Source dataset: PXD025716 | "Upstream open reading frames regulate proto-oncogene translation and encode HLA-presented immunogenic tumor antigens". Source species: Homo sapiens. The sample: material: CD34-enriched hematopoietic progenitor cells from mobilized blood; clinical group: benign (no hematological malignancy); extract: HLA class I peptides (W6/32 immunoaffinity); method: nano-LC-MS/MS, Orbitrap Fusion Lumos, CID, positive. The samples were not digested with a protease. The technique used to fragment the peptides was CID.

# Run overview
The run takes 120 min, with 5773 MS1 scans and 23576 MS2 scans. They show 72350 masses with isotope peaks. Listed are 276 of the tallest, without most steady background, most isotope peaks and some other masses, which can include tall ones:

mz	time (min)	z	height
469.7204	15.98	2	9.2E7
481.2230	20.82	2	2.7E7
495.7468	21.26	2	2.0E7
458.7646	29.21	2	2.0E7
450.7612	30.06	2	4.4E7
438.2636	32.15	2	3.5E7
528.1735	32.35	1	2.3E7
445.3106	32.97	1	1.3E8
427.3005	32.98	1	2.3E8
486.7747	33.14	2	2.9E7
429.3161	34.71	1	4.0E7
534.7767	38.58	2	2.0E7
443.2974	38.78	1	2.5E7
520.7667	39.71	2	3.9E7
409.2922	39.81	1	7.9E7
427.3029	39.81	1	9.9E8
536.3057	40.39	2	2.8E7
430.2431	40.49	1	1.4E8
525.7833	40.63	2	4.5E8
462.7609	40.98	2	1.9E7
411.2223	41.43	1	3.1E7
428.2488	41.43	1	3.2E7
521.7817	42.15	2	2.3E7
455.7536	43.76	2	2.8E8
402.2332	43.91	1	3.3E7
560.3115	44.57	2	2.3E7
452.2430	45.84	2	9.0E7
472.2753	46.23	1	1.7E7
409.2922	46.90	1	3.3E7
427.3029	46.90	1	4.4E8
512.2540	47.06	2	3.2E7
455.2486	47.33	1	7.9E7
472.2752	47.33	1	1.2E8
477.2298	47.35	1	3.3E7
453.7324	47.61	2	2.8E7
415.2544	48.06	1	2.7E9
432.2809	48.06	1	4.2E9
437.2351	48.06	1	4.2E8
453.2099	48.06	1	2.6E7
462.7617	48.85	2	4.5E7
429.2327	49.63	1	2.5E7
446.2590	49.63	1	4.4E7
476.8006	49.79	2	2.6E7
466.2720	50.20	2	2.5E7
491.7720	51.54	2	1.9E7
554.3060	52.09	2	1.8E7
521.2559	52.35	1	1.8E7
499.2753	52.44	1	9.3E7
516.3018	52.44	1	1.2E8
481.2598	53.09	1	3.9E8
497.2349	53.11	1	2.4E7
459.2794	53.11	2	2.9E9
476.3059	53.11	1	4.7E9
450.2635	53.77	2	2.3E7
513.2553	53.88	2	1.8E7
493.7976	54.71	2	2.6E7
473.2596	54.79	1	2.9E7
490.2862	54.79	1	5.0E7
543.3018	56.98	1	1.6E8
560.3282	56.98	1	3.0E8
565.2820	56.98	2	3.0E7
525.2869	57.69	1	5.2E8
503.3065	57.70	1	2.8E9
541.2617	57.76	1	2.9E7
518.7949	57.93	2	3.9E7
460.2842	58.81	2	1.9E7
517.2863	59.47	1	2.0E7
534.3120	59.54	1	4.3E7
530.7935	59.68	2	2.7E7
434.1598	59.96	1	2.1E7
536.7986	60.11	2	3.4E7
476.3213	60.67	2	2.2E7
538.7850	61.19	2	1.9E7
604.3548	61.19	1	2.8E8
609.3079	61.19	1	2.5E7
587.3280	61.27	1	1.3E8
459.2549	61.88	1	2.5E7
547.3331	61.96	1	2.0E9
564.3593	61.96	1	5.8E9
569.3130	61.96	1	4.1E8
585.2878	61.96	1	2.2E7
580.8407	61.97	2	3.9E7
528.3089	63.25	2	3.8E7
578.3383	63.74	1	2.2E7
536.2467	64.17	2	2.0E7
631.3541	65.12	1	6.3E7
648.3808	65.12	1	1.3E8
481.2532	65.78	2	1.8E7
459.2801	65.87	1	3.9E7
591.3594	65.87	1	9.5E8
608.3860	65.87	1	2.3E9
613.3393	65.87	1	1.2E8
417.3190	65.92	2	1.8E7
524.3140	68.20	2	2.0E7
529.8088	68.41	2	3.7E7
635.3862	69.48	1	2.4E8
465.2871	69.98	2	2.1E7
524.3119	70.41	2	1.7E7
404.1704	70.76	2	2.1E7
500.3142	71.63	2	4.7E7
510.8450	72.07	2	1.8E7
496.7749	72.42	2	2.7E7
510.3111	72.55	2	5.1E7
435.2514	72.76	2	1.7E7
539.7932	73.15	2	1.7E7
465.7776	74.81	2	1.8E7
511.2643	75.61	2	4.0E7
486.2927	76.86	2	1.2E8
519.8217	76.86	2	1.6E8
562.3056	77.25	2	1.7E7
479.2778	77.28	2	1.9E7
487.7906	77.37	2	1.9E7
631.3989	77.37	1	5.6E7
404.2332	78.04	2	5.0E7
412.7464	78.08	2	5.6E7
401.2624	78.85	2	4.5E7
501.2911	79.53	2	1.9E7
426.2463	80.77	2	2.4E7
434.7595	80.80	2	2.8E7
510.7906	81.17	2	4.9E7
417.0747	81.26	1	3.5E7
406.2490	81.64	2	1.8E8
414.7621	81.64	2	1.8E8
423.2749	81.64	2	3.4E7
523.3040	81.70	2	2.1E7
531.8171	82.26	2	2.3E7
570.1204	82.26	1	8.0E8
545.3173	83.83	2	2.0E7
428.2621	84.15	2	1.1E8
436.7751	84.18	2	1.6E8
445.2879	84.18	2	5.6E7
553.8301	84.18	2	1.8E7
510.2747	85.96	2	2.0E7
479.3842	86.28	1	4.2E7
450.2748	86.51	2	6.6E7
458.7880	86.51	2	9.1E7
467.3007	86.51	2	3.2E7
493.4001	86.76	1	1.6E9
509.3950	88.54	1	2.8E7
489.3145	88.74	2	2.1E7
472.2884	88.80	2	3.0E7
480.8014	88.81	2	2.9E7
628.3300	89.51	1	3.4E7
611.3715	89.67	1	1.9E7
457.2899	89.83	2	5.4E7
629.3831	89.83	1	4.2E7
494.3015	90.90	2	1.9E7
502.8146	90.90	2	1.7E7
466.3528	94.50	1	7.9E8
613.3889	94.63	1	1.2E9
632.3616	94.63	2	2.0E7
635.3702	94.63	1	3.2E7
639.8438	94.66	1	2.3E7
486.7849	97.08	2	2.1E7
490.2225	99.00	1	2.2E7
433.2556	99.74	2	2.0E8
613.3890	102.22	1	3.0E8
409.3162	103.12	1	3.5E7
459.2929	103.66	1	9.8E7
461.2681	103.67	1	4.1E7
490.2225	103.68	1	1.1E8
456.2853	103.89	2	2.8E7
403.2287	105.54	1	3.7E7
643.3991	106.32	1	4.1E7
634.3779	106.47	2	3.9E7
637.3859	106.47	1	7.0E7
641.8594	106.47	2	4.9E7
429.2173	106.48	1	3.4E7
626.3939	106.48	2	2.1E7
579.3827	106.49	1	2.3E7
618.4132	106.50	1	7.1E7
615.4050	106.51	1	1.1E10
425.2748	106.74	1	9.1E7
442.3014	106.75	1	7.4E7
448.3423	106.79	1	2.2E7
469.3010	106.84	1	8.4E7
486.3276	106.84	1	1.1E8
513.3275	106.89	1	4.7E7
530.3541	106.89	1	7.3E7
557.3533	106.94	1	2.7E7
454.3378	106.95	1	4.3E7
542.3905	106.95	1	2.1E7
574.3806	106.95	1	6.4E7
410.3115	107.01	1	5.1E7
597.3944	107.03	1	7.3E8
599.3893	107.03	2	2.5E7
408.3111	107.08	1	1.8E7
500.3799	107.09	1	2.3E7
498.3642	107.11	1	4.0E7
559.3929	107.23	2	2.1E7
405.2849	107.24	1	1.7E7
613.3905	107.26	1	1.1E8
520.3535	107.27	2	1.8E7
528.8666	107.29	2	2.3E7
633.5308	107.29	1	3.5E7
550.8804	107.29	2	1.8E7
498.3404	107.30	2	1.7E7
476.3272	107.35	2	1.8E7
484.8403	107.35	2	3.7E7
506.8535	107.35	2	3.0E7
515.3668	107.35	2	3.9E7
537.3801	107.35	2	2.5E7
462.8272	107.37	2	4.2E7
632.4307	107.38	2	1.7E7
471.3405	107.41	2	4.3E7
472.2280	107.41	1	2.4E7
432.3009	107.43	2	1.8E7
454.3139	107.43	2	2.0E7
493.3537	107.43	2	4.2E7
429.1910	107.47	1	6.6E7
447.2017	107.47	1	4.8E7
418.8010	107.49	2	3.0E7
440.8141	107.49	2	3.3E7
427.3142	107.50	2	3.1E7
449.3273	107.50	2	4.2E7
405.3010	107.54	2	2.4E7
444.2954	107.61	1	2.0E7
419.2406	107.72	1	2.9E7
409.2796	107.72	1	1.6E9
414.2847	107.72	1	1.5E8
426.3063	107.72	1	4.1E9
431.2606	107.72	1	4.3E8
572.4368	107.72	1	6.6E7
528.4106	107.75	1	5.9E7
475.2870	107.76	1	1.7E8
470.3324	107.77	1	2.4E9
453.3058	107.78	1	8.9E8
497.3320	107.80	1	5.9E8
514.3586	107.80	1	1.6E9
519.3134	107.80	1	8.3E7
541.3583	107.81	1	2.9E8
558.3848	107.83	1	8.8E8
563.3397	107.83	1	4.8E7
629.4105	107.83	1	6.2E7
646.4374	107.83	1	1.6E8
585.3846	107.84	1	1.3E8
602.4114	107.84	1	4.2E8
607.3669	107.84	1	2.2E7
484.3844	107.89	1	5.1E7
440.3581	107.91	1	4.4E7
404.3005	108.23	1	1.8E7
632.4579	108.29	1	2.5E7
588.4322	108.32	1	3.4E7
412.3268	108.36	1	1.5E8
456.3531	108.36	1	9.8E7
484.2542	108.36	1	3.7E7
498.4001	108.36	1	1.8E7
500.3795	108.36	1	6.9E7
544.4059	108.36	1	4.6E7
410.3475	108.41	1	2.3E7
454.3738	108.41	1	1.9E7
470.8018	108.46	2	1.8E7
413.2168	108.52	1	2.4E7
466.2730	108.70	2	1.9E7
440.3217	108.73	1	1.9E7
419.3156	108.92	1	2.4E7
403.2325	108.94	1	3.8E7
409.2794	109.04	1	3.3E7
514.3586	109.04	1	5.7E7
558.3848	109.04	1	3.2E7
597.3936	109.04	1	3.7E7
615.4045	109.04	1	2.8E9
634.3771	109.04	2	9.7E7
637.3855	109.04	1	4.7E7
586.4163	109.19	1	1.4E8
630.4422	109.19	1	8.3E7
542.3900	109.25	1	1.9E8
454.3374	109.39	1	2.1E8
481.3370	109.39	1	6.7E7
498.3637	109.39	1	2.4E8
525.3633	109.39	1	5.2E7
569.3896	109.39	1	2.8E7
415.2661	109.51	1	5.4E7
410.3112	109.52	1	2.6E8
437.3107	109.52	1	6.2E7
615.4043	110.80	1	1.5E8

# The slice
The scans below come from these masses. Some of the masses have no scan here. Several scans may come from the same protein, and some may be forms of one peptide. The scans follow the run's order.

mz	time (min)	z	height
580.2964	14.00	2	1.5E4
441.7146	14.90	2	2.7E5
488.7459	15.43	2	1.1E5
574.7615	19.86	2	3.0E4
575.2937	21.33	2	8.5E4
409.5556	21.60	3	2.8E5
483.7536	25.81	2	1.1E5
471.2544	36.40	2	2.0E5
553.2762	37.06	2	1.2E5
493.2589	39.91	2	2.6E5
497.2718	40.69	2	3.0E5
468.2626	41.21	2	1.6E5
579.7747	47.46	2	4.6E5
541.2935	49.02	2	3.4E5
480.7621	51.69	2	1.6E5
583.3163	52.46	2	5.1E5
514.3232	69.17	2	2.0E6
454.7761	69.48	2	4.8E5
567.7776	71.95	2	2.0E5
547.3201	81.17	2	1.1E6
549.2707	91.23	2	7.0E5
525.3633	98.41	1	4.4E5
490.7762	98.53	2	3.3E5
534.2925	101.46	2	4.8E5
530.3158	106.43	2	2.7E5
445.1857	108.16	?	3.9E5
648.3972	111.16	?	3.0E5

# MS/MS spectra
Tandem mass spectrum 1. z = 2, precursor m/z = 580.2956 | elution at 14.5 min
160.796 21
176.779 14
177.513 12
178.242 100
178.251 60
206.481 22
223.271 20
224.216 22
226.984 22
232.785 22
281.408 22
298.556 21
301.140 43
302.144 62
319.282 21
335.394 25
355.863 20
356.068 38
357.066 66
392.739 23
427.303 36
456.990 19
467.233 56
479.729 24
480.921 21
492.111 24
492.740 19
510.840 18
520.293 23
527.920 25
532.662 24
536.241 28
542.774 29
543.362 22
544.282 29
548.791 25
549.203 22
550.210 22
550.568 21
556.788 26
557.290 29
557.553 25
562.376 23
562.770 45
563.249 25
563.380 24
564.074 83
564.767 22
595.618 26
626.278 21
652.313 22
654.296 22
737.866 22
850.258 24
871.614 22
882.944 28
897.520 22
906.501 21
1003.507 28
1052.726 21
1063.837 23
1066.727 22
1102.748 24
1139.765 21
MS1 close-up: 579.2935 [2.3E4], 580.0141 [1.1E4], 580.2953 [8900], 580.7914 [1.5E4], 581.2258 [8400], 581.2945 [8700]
Annotation: -
Top hit: no peptide assigned

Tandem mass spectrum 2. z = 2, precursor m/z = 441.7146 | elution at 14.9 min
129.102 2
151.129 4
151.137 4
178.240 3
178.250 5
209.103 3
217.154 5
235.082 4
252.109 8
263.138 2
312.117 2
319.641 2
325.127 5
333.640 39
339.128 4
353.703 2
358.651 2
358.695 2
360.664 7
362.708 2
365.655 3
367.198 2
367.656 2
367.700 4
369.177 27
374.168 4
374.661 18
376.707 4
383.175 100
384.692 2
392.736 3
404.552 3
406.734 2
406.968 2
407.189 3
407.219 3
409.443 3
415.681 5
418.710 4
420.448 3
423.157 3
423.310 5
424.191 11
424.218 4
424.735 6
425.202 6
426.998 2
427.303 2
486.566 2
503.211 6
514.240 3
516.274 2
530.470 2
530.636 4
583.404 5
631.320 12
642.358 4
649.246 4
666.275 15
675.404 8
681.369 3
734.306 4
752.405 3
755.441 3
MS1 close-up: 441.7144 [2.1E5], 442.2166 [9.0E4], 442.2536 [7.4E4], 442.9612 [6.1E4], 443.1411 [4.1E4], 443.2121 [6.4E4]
Annotation: 217.15 = y2, 631.32 = y6, 384.69 = y7²⁺, 252.11 = b2, 503.21 = b5, 666.28 = b6, 333.64 = b6²⁺, 383.18 = b7²⁺, 235.08 = b2-NH3, 649.25 = b6-NH3, 325.13 = b6-NH3²⁺, 374.17 = b7-H2O²⁺, 374.66 = b7-NH3²⁺, 263.14 = YV internal
Top hit: NHGGHYVV
Match probability: 99%
Could also be: none
Source protein: Ubiquitin carboxyl-terminal hydrolase 7 (USP7, Q93009)

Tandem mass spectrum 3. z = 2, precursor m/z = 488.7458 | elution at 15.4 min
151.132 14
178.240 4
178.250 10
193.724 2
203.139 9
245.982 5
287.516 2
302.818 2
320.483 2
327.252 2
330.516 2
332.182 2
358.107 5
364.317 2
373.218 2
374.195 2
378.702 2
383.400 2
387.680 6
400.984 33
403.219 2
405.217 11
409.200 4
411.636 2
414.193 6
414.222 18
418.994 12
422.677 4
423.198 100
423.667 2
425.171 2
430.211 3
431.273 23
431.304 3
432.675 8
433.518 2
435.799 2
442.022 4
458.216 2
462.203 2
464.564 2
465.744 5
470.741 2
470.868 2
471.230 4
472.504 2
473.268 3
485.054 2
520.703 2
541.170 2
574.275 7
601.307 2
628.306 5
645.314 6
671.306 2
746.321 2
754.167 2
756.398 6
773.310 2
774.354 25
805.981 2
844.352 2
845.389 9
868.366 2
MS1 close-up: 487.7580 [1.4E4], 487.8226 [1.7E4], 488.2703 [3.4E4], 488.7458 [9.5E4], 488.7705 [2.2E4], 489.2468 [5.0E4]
Annotation: 203.14 = y2, 332.18 = y3, 403.22 = y4, 374.20 = b3, 574.28 = b5, 645.31 = b6, 774.35 = b7, 387.68 = b7²⁺, 845.39 = b8, 423.20 = b8²⁺, 430.21 = y8-H2O²⁺, 414.19 = b8-H2O²⁺
Top hit: VHHAEAEAL
Match probability: 99%
Could also be: none
Source protein: Acyl-coenzyme A thioesterase MBLAC2 (MBLAC2, Q68D91)

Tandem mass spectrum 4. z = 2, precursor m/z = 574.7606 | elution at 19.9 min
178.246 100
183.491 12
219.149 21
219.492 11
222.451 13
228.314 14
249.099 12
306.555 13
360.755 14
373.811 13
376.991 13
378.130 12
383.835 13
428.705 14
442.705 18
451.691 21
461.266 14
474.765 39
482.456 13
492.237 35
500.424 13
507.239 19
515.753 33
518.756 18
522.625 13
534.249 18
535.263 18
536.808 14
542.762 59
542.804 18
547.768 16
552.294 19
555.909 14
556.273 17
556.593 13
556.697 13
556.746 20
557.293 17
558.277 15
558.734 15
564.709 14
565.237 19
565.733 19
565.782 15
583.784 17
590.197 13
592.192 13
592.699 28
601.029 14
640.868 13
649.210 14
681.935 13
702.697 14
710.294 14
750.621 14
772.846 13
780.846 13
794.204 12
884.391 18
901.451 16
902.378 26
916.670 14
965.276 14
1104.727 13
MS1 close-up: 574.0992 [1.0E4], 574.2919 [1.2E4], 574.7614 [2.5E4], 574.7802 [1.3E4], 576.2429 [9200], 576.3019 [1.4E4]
Annotation: -
Top hit: unknown

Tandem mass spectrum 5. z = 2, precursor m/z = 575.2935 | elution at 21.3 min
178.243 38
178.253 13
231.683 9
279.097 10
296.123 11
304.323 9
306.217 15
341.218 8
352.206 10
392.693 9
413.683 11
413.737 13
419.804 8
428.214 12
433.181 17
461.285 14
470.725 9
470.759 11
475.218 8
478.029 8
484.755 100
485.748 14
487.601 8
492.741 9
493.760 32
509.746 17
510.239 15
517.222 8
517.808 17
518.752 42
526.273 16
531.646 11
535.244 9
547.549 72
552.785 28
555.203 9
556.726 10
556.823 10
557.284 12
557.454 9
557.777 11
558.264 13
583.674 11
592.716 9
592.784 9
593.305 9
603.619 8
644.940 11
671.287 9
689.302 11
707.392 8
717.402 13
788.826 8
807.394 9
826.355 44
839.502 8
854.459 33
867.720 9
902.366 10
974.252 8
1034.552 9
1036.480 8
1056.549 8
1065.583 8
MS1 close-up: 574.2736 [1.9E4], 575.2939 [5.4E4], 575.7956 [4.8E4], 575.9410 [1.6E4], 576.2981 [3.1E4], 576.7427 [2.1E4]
Annotation: 296.12 = y2, 433.18 = y3, 689.30 = y5, 826.36 = y6, 413.68 = y6²⁺, 518.75 = y8²⁺, 461.29 = b4, 717.40 = b6, 854.46 = b7, 484.76 = b8²⁺, 279.10 = y2-NH3, 510.24 = y8-NH3²⁺, 306.22 = b3-H2O
Top hit: LPIHQQHNY
Match probability: 99%
Could also be: none
Source protein: N-myc proto-oncogene protein (MYCN, P04198)

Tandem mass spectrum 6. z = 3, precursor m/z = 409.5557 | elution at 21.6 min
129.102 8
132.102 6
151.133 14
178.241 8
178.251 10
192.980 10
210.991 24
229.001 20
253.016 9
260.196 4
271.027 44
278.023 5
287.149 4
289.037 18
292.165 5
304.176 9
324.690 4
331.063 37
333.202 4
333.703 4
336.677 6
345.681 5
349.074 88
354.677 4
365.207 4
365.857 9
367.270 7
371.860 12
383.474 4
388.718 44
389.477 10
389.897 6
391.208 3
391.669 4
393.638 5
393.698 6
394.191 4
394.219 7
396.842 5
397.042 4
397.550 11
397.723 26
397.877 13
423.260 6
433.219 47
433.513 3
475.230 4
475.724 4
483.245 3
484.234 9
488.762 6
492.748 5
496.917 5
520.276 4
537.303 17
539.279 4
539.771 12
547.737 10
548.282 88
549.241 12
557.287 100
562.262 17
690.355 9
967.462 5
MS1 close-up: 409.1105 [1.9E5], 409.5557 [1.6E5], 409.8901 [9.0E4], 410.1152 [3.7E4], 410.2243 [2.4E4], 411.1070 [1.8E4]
Annotation: 132.10 = y1, 260.20 = y2, 423.26 = y3, 537.30 = y4, 333.20 = y5²⁺, 397.72 = y6²⁺, 304.18 = b2, 433.22 = b3, 562.26 = b4, 690.36 = b5, 345.68 = b5²⁺, 967.46 = b7, 484.23 = b7²⁺, 548.28 = b8²⁺, 520.28 = y4-NH3, 324.69 = y5-NH3²⁺, 388.72 = y6-H2O²⁺, 287.15 = b2-NH3, 336.68 = b5-H2O²⁺, 393.70 = b6-H2O²⁺, 394.19 = b6-NH3²⁺, 475.23 = b7-H2O²⁺, 475.72 = b7-NH3²⁺, 539.28 = b8-H2O²⁺, 539.77 = b8-NH3²⁺
Top hit: FREEKNYKL
Match probability: 99%
Could also be: none
Source protein: Bcl-2-associated transcription factor 1 (BCLAF1, Q9NYF8)

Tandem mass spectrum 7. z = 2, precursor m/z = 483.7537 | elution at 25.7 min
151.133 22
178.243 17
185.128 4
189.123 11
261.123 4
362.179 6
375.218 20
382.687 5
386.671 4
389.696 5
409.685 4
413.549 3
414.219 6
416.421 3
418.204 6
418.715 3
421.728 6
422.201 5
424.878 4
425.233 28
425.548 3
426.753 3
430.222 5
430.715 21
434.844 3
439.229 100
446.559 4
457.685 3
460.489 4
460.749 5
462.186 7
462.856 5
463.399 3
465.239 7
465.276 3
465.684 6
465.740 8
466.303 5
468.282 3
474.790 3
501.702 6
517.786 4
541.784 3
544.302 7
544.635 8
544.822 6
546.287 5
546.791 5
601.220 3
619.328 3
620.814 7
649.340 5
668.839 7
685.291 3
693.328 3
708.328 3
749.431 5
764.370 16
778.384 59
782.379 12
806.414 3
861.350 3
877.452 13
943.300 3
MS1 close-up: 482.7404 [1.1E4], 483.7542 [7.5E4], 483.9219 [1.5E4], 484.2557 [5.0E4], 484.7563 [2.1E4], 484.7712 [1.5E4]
Annotation: 189.12 = y2, 782.38 = y7, 185.13 = b2, 649.34 = b6, 778.38 = b7, 389.70 = b7²⁺, 877.45 = b8, 439.23 = b8²⁺, 764.37 = y7-H2O, 382.69 = y7-H2O²⁺, 430.22 = b8-H2O²⁺, 430.72 = b8-NH3²⁺
Top hit: ALNNHVEVA
Match probability: 95%
Could also be: none
Source protein: E3 ubiquitin-protein ligase MIB1 (MIB1, Q86YT6)

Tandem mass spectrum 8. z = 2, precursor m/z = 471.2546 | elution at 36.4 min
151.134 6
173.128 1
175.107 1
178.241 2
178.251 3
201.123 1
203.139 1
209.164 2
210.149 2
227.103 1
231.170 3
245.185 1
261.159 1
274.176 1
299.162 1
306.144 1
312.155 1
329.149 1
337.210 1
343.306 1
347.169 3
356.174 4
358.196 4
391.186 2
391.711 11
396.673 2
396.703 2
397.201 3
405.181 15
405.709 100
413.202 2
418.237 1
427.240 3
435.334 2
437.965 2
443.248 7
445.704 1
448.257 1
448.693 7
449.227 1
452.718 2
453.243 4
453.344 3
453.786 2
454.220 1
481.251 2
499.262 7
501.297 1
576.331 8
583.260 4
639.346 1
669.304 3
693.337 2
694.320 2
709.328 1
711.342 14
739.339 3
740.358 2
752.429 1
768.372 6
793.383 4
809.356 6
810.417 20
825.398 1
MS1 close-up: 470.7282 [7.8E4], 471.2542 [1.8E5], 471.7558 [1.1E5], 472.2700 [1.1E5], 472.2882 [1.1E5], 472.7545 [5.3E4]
Annotation: 231.17 = y2, 443.25 = y4, 499.26 = b4, 711.34 = b6, 356.17 = b6²⁺, 810.42 = b7, 405.71 = b7²⁺, 481.25 = b4-H2O, 693.34 = b6-H2O, 694.32 = b6-NH3, 347.17 = b6-H2O²⁺, 793.38 = b7-NH3, 396.70 = b7-H2O²⁺, 312.16 = VDP internal
Top hit: QRVDPDVL
Match probability: 85%
Could also be: none
Source protein: Protein BTG3 (BTG3, Q14201)

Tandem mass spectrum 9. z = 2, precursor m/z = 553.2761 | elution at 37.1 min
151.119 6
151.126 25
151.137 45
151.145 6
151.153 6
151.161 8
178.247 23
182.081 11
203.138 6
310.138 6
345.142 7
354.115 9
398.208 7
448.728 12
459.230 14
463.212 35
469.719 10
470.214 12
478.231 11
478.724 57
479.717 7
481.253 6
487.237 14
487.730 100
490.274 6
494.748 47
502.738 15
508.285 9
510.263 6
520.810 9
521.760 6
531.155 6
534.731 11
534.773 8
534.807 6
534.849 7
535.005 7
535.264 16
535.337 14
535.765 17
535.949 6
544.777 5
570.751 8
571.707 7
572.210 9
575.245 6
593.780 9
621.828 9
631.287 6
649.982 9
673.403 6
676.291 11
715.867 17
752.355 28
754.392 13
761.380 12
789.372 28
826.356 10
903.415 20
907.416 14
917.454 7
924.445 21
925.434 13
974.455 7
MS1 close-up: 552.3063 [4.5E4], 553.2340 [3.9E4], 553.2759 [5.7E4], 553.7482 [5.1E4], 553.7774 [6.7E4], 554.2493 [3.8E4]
Annotation: 203.14 = y2, 575.25 = b5, 676.29 = b6, 789.37 = b7, 903.42 = b8, 974.46 = b9, 487.73 = b9²⁺, 478.72 = b9-H2O²⁺, 761.38 = a7
Top hit: SRDDTTLNAL
Match probability: 95%
Could also be: none
Source protein: Arginine-glutamic acid dipeptide repeats protein (RERE, Q9P2R6)

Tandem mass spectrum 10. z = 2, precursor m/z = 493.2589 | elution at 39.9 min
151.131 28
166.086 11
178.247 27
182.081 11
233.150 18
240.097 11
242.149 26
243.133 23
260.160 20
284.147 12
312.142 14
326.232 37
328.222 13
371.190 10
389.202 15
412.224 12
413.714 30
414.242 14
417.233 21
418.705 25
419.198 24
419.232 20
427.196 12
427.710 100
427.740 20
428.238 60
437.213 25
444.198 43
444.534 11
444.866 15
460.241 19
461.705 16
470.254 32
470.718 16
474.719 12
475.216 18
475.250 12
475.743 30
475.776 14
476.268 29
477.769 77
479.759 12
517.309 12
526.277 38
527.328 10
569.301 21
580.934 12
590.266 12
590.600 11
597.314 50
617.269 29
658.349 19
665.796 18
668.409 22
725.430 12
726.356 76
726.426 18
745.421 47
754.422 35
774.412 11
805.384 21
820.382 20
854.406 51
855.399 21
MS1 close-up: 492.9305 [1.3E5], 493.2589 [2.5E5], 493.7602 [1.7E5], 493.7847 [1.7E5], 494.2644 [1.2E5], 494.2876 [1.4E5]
Annotation: 260.16 = y2, 389.20 = y3, 460.24 = y4, 526.28 = b4, 597.31 = b5, 726.36 = b6, 427.71 = b7²⁺, 242.15 = y2-H2O, 243.13 = y2-NH3, 371.19 = y3-H2O, 418.71 = b7-H2O²⁺, 419.20 = b7-NH3²⁺
Top hit: FHQIAEQL
Match probability: 99%
Could also be: none
Source protein: SR-related and CTD-associated factor 8 (SCAF8, Q9UPN6)

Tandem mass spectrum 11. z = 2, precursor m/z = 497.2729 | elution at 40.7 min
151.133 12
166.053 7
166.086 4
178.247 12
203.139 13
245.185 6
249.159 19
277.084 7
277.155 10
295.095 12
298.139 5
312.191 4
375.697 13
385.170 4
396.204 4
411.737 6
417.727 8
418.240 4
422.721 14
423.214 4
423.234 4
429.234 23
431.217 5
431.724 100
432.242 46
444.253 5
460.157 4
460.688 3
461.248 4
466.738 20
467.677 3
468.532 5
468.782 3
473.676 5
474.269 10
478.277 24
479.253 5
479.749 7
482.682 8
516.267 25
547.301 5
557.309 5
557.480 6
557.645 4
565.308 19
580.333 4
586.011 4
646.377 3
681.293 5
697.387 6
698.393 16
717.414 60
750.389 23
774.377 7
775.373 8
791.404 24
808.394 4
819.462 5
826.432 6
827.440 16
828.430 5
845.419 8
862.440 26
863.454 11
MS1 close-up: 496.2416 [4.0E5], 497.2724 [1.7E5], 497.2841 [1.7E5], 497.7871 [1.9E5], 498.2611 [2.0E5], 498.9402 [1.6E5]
Annotation: 203.14 = y2, 429.23 = y4, 516.27 = y5, 478.28 = b4, 565.31 = b5, 791.40 = b7, 396.20 = b7²⁺, 862.44 = b8, 431.72 = b8²⁺, 461.25 = b4-NH3, 547.30 = b5-H2O, 774.38 = b7-NH3, 845.42 = b8-NH3, 422.72 = b8-H2O²⁺, 423.21 = b8-NH3²⁺, 298.14 = PEA internal, 385.17 = SPEA internal
Top hit: QHLVSPEAL
Match probability: 99%
Could also be: none
Source protein: Casein kinase II subunit alpha (CSNK2A1, P68400) (or a close relative)

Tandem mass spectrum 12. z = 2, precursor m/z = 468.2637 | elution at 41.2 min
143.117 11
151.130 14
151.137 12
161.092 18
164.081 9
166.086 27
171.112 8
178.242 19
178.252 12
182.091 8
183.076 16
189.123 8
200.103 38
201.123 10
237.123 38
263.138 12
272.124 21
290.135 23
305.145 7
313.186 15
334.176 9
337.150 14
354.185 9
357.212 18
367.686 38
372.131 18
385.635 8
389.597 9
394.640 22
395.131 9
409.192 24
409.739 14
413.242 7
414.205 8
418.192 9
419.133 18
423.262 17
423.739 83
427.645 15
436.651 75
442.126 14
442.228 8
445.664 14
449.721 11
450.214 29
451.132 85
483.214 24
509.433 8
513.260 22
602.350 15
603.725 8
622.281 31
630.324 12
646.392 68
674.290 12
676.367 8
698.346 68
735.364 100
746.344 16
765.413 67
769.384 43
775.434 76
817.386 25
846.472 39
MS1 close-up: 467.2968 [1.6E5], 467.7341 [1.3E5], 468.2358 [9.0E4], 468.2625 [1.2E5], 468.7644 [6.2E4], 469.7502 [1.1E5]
Annotation: 161.09 = y2, 290.14 = y3, 602.35 = y6, 765.41 = y7, 171.11 = b2, 334.18 = b3, 646.39 = b6, 775.43 = b7, 846.47 = b8, 423.74 = b8²⁺, 272.12 = y3-H2O, 143.12 = a2
Top hit: GLYKALEAA
Match probability: 99%
Could also be: none
Source protein: TGF-beta-activated kinase 1 and MAP3K7-binding protein 1 (TAB1, Q15750)

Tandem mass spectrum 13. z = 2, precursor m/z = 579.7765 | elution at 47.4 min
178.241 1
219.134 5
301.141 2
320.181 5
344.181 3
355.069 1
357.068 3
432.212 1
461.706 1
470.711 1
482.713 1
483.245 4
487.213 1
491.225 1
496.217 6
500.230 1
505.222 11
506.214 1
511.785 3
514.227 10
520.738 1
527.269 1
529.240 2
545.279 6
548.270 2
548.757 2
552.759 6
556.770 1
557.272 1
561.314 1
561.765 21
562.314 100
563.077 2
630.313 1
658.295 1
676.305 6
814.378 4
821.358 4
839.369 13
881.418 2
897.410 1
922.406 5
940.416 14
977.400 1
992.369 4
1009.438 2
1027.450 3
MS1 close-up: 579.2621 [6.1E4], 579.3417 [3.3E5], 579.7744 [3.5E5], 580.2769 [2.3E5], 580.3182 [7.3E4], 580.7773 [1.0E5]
Annotation: 219.13 = y2, 320.18 = y3, 483.25 = y4, 630.31 = y5, 529.24 = b4, 676.31 = b5, 839.37 = b6, 940.42 = b7, 470.71 = b7²⁺, 1027.45 = b8, 514.23 = b8²⁺, 658.30 = b5-H2O, 821.36 = b6-H2O, 922.41 = b7-H2O, 461.71 = b7-H2O²⁺, 1009.44 = b8-H2O, 505.22 = b8-H2O²⁺
Top hit: ERDQFYTSL
Match probability: 99%
Could also be: none
Source protein: ADP-ribosylhydrolase ARH1 (ADPRH, P54922)

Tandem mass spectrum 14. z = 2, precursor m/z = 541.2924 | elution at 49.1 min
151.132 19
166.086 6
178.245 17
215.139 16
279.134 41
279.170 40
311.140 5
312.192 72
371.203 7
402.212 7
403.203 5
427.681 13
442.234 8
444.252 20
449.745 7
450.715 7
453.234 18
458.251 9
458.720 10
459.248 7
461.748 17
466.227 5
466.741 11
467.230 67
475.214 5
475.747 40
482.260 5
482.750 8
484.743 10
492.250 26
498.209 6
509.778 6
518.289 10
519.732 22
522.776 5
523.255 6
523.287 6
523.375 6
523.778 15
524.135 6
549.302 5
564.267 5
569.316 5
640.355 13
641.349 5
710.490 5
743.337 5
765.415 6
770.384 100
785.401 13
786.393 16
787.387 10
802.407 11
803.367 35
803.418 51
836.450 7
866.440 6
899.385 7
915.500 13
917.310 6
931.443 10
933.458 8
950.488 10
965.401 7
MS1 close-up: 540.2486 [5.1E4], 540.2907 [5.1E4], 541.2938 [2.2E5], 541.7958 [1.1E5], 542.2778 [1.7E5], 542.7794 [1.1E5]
Annotation: 279.17 = y2, 442.23 = y3, 569.32 = b5, 640.36 = b6, 803.42 = b7, 402.21 = b7²⁺, 950.49 = b8, 475.75 = b8²⁺, 785.40 = b7-H2O, 786.39 = b7-NH3, 933.46 = b8-NH3, 466.74 = b8-H2O²⁺, 467.23 = b8-NH3²⁺
Top hit: QRVANAYFL
Match probability: 99%
Could also be: none
Source protein: Probable phospholipid-transporting ATPase IM (ATP8B4, Q8TF62)

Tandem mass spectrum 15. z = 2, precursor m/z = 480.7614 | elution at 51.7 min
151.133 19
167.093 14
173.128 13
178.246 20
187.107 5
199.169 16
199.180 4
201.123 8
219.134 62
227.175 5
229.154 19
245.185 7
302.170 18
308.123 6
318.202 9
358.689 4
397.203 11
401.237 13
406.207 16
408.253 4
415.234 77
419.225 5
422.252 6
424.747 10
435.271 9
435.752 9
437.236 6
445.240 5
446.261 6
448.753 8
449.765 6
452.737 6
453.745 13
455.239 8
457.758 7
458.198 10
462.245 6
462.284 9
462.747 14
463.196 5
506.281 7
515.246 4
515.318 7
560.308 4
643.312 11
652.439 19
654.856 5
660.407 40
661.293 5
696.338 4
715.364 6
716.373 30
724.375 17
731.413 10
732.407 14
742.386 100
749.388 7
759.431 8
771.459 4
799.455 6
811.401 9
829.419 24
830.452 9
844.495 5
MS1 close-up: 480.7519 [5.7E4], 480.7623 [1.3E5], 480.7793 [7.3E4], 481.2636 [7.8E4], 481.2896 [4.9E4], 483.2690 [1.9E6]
Annotation: 219.13 = y2, 318.20 = y3, 506.28 = y5, 455.24 = b4, 643.31 = b6, 742.39 = b7, 829.42 = b8, 201.12 = y2-H2O, 401.24 = y4-H2O, 724.38 = b7-H2O, 811.40 = b8-H2O, 406.21 = b8-H2O²⁺, 302.17 = IST internal
Top hit: FHGISTVSL
Match probability: 98%
Could also be: none
Source protein: DENN domain-containing protein 4C (DENND4C, Q5VZ89)

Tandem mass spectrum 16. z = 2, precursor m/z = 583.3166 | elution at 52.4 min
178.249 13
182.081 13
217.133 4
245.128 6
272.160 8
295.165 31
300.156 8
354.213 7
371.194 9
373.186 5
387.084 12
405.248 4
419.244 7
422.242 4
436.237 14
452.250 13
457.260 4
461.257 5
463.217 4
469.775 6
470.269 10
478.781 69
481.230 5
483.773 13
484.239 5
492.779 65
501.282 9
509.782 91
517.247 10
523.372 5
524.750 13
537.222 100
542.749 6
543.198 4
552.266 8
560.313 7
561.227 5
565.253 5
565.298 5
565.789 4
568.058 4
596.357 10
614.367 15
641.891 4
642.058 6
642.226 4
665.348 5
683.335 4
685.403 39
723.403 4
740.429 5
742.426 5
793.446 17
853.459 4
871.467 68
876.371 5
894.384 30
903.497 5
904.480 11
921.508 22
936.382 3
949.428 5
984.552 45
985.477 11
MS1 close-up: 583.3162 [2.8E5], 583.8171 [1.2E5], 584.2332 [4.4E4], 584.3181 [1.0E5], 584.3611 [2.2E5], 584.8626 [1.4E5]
Annotation: 182.08 = y1, 295.17 = y2, 481.23 = y4, 552.27 = y5, 665.35 = y6, 793.45 = y7, 921.51 = y8, 461.26 = y8²⁺, 509.78 = y9²⁺, 245.13 = b2, 373.19 = b3, 501.28 = b4, 614.37 = b5, 685.40 = b6, 742.43 = b7, 871.47 = b8, 436.24 = b8²⁺, 984.55 = b9, 492.78 = b9²⁺, 463.22 = y4-H2O, 903.50 = y8-H2O, 904.48 = y8-NH3, 452.25 = y8-H2O²⁺, 596.36 = b5-H2O, 853.46 = b8-H2O, 483.77 = b9-H2O²⁺, 217.13 = a2, 300.16 = GEL internal, 354.21 = PQK internal, 371.19 = IAGE internal
Top hit: FPQKIAGELY
Match probability: 99%
Could also be: none
Source protein: Protein YIPF3 (YIPF3, Q9GZM5)

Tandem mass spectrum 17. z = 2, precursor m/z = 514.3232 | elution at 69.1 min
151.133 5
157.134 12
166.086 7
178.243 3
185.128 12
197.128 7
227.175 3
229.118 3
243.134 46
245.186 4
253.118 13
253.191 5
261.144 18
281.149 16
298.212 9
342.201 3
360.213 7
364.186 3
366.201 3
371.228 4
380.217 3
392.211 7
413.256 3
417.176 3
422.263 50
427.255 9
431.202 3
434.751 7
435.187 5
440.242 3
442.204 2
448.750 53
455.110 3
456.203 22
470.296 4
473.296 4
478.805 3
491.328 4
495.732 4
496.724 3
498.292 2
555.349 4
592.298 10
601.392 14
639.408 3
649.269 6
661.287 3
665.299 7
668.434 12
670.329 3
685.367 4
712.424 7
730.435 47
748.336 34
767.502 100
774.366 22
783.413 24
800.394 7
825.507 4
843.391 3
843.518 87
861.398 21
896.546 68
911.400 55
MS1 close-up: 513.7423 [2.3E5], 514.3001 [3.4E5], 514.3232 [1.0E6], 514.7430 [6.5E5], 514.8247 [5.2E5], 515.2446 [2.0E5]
Annotation: 261.14 = y2, 360.21 = y3, 473.30 = y4, 601.39 = y5, 730.44 = y6, 843.52 = y7, 422.26 = y7²⁺, 478.81 = y8²⁺, 185.13 = b2, 298.21 = b3, 427.26 = b4, 555.35 = b5, 668.43 = b6, 767.50 = b7, 896.55 = b8, 243.13 = y2-H2O, 342.20 = y3-H2O, 712.42 = y6-H2O, 825.51 = y7-H2O, 413.26 = y7-H2O²⁺, 470.30 = y8-NH3²⁺, 157.13 = a2, 227.18 = LI internal, 229.12 = VE internal, 371.23 = IEK internal
Top hit: ALIEKLVEL
Match probability: 99%
Could also be: none
Source protein: DNA polymerase alpha subunit B (POLA2, Q14181)
Another precursor seems to contribute: ALMADM(ox)VYV, 2+, precursor 514.74. Ions: 281.15 = y2, 380.22 = y3, 649.27 = b6, 748.34 = b7, 911.40 = b8

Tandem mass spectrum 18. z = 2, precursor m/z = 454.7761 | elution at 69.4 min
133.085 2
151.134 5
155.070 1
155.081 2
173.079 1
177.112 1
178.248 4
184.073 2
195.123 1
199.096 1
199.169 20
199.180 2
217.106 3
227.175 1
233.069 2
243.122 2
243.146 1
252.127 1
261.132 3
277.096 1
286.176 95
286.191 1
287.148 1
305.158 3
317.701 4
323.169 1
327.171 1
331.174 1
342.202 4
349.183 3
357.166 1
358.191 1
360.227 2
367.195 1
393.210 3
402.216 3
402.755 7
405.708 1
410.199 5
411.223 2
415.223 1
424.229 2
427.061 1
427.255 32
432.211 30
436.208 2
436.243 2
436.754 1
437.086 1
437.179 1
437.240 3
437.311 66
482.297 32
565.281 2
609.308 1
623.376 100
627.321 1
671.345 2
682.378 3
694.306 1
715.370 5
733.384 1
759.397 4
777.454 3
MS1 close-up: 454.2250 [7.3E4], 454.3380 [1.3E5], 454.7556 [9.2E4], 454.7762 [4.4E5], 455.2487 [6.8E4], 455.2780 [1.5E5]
Annotation: 286.18 = y3, 482.30 = y5, 682.38 = y7, 227.18 = b2, 427.26 = b4, 623.38 = b6, 777.45 = b8, 199.18 = a2, 155.08 = PG internal, 411.22 = LAEP internal
Top hit: LLAEPVPGI
Match probability: 99%
Could also be: none
Source protein: Ubiquitin-conjugating enzyme E2 N (UBE2N, P61088) (or a close relative)

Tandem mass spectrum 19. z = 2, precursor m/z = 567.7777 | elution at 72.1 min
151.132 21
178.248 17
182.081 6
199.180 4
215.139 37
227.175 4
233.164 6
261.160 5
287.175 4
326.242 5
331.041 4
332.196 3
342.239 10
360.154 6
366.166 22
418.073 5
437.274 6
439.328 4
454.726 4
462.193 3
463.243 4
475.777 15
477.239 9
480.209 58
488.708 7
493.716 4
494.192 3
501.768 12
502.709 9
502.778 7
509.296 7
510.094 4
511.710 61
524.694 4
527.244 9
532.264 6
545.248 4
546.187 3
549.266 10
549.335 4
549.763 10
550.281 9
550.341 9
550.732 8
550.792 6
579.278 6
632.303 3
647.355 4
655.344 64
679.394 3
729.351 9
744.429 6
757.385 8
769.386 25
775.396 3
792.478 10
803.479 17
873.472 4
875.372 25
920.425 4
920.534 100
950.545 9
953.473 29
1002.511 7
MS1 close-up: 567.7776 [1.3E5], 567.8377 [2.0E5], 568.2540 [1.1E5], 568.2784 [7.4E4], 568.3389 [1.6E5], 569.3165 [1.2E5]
Annotation: 182.08 = y1, 366.17 = y3, 480.21 = y4, 579.28 = y5, 775.40 = y7, 360.15 = b3, 655.34 = b6, 769.39 = b7, 953.47 = b9, 462.19 = y4-H2O, 757.39 = y7-H2O
Top hit: DPFPVVNPSY
Match probability: 99%
Could also be: none
Source protein: Protein FosB (FOSB, P53539)
Another precursor seems to contribute: ALFPHLLQPV, 2+, precursor 567.84. Ions: 215.14 = y2, 332.20 = b3, 679.39 = b6, 792.48 = b7, 803.48 = y7, 920.53 = b8, 950.55 = y8

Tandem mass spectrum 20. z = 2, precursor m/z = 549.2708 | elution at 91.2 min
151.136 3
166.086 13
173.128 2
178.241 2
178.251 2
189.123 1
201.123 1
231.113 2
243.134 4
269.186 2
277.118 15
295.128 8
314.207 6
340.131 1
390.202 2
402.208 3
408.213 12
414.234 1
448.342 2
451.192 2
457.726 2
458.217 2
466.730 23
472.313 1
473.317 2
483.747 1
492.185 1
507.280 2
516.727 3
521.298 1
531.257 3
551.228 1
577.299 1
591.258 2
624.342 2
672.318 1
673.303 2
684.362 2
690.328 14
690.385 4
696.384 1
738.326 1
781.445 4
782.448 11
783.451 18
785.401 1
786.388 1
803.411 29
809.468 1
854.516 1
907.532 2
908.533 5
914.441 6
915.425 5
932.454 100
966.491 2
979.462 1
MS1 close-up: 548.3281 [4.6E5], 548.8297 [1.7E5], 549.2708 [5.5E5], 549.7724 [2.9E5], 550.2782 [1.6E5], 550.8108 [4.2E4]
Annotation: 166.09 = y1, 295.13 = y2, 408.21 = y3, 507.28 = y4, 591.26 = b5, 690.33 = b6, 803.41 = b7, 932.45 = b8, 277.12 = y2-H2O, 390.20 = y3-H2O, 340.13 = b3-NH3, 672.32 = b6-H2O, 673.30 = b6-NH3, 785.40 = b7-H2O, 786.39 = b7-NH3, 914.44 = b8-H2O, 915.43 = b8-NH3, 243.13 = LE internal
Top hit: QPMSFVLEF
Match probability: 99%
Could also be: none
Source protein: Nucleosome assembly protein 1-like 1 (NAP1L1, P55209) (or a close relative)

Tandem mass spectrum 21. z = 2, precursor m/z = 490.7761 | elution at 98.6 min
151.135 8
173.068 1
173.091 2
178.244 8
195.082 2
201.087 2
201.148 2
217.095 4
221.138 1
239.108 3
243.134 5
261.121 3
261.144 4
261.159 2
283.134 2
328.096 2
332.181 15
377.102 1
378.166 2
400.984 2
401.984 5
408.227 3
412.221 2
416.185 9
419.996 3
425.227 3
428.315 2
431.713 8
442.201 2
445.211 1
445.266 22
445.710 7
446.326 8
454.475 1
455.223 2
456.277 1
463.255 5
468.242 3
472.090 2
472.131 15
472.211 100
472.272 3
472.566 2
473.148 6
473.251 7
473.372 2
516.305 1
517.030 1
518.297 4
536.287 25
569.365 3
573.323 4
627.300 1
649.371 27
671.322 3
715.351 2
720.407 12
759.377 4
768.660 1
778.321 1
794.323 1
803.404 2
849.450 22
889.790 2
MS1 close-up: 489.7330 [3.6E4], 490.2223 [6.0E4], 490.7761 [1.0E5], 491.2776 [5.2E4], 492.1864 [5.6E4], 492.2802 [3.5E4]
Annotation: 261.14 = y2, 332.18 = y3, 445.27 = y4, 516.31 = y5, 573.32 = y6, 261.16 = b2, 408.23 = b3, 536.29 = b5, 649.37 = b6, 720.41 = b7, 849.45 = b8, 243.13 = y2-H2O
Top hit: FLFGALAEL
Match probability: 99%
Could also be: none
Source protein: MORC family CW-type zinc finger protein 1 (MORC1, Q86VD1) (or a close relative)

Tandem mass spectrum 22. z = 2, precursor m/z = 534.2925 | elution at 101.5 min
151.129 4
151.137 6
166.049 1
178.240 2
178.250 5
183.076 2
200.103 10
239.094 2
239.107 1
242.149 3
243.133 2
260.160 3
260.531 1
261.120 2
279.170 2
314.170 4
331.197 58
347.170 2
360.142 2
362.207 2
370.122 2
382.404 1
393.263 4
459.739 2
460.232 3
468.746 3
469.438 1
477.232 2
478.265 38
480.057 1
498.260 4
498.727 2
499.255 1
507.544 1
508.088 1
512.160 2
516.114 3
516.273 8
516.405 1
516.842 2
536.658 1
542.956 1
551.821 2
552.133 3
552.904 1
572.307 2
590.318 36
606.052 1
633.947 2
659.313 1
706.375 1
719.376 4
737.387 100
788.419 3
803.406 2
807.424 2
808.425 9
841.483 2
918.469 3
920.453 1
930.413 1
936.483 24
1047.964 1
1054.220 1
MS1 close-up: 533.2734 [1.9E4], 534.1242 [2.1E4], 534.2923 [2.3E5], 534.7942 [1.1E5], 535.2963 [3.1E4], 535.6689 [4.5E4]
Annotation: 260.16 = y2, 331.20 = y3, 478.27 = y4, 706.38 = y6, 807.42 = y7, 362.21 = b3, 477.23 = b4, 590.32 = b5, 737.39 = b6, 808.43 = b7, 936.48 = b8, 242.15 = y2-H2O, 243.13 = y2-NH3, 314.17 = y3-NH3, 572.31 = b5-H2O, 719.38 = b6-H2O, 918.47 = b8-H2O, 200.10 = AQ internal, 347.17 = FAQ internal
Top hit: FLTDLFAQL
Match probability: 99%
Could also be: none
Source protein: Serine/threonine-protein phosphatase 4 regulatory subunit 3A (PPP4R3A, Q6IN85)

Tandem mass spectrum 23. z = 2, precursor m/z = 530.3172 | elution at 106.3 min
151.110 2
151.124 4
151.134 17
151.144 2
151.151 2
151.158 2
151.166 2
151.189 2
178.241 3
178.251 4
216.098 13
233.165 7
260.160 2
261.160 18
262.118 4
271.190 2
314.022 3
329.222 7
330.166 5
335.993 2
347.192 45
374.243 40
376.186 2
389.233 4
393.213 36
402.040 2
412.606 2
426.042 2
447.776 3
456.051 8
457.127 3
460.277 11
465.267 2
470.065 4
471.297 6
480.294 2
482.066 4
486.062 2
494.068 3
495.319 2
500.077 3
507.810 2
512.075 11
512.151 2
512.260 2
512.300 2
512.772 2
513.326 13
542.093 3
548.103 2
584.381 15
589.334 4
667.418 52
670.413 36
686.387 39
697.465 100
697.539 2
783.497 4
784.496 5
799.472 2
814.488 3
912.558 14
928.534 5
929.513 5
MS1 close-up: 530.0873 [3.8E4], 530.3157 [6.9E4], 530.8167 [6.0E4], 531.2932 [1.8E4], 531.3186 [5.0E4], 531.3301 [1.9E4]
Annotation: 393.21 = y3, 589.33 = y5, 686.39 = y6, 799.47 = y7, 912.56 = y8, 261.16 = b2, 374.24 = b3, 471.30 = b4, 667.42 = b6, 814.49 = b7, 928.53 = b8, 376.19 = y3-NH3, 233.17 = a2
Top hit: FLLPPVFNI
Match probability: 99%
Could also be: none
Source protein: Interferon alpha/beta receptor 1 (IFNAR1, P17181)

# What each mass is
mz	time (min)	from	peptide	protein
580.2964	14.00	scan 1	unknown	-
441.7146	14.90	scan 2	NHGGHYVV	USP7
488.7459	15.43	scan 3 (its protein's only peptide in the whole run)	VHHAEAEAL	MBLAC2 (rests on one peptide)
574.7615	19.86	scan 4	unknown	-
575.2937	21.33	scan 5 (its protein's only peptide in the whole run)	LPIHQQHNY	MYCN (rests on one peptide)
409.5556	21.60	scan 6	FREEKNYKL	BCLAF1
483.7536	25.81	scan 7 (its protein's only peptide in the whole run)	ALNNHVEVA	MIB1 (rests on one peptide)
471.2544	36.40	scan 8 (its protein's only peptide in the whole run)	QRVDPDVL	BTG3 (rests on one peptide)
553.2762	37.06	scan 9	SRDDTTLNAL	RERE
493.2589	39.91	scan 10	FHQIAEQL	SCAF8
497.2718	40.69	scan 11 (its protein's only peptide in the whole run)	QHLVSPEAL	CSNK2A1 (or a close relative) (rests on one peptide)
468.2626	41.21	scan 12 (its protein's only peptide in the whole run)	GLYKALEAA	TAB1 (rests on one peptide)
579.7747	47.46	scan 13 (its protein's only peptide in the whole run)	ERDQFYTSL	ADPRH (rests on one peptide)
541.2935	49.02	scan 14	QRVANAYFL	ATP8B4
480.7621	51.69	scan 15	FHGISTVSL	DENND4C
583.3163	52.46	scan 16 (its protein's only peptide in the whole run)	FPQKIAGELY	YIPF3 (rests on one peptide)
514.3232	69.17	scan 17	ALIEKLVEL	POLA2
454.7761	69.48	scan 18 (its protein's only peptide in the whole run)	LLAEPVPGI	UBE2N (or a close relative) (rests on one peptide)
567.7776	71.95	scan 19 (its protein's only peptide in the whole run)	DPFPVVNPSY	FOSB (rests on one peptide)
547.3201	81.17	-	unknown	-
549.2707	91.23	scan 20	QPMSFVLEF	NAP1L1 (or a close relative)
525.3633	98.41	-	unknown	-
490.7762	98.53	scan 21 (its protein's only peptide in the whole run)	FLFGALAEL	MORC1 (or a close relative) (rests on one peptide)
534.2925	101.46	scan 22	FLTDLFAQL	PPP4R3A
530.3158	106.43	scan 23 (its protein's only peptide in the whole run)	FLLPPVFNI	IFNAR1 (rests on one peptide)
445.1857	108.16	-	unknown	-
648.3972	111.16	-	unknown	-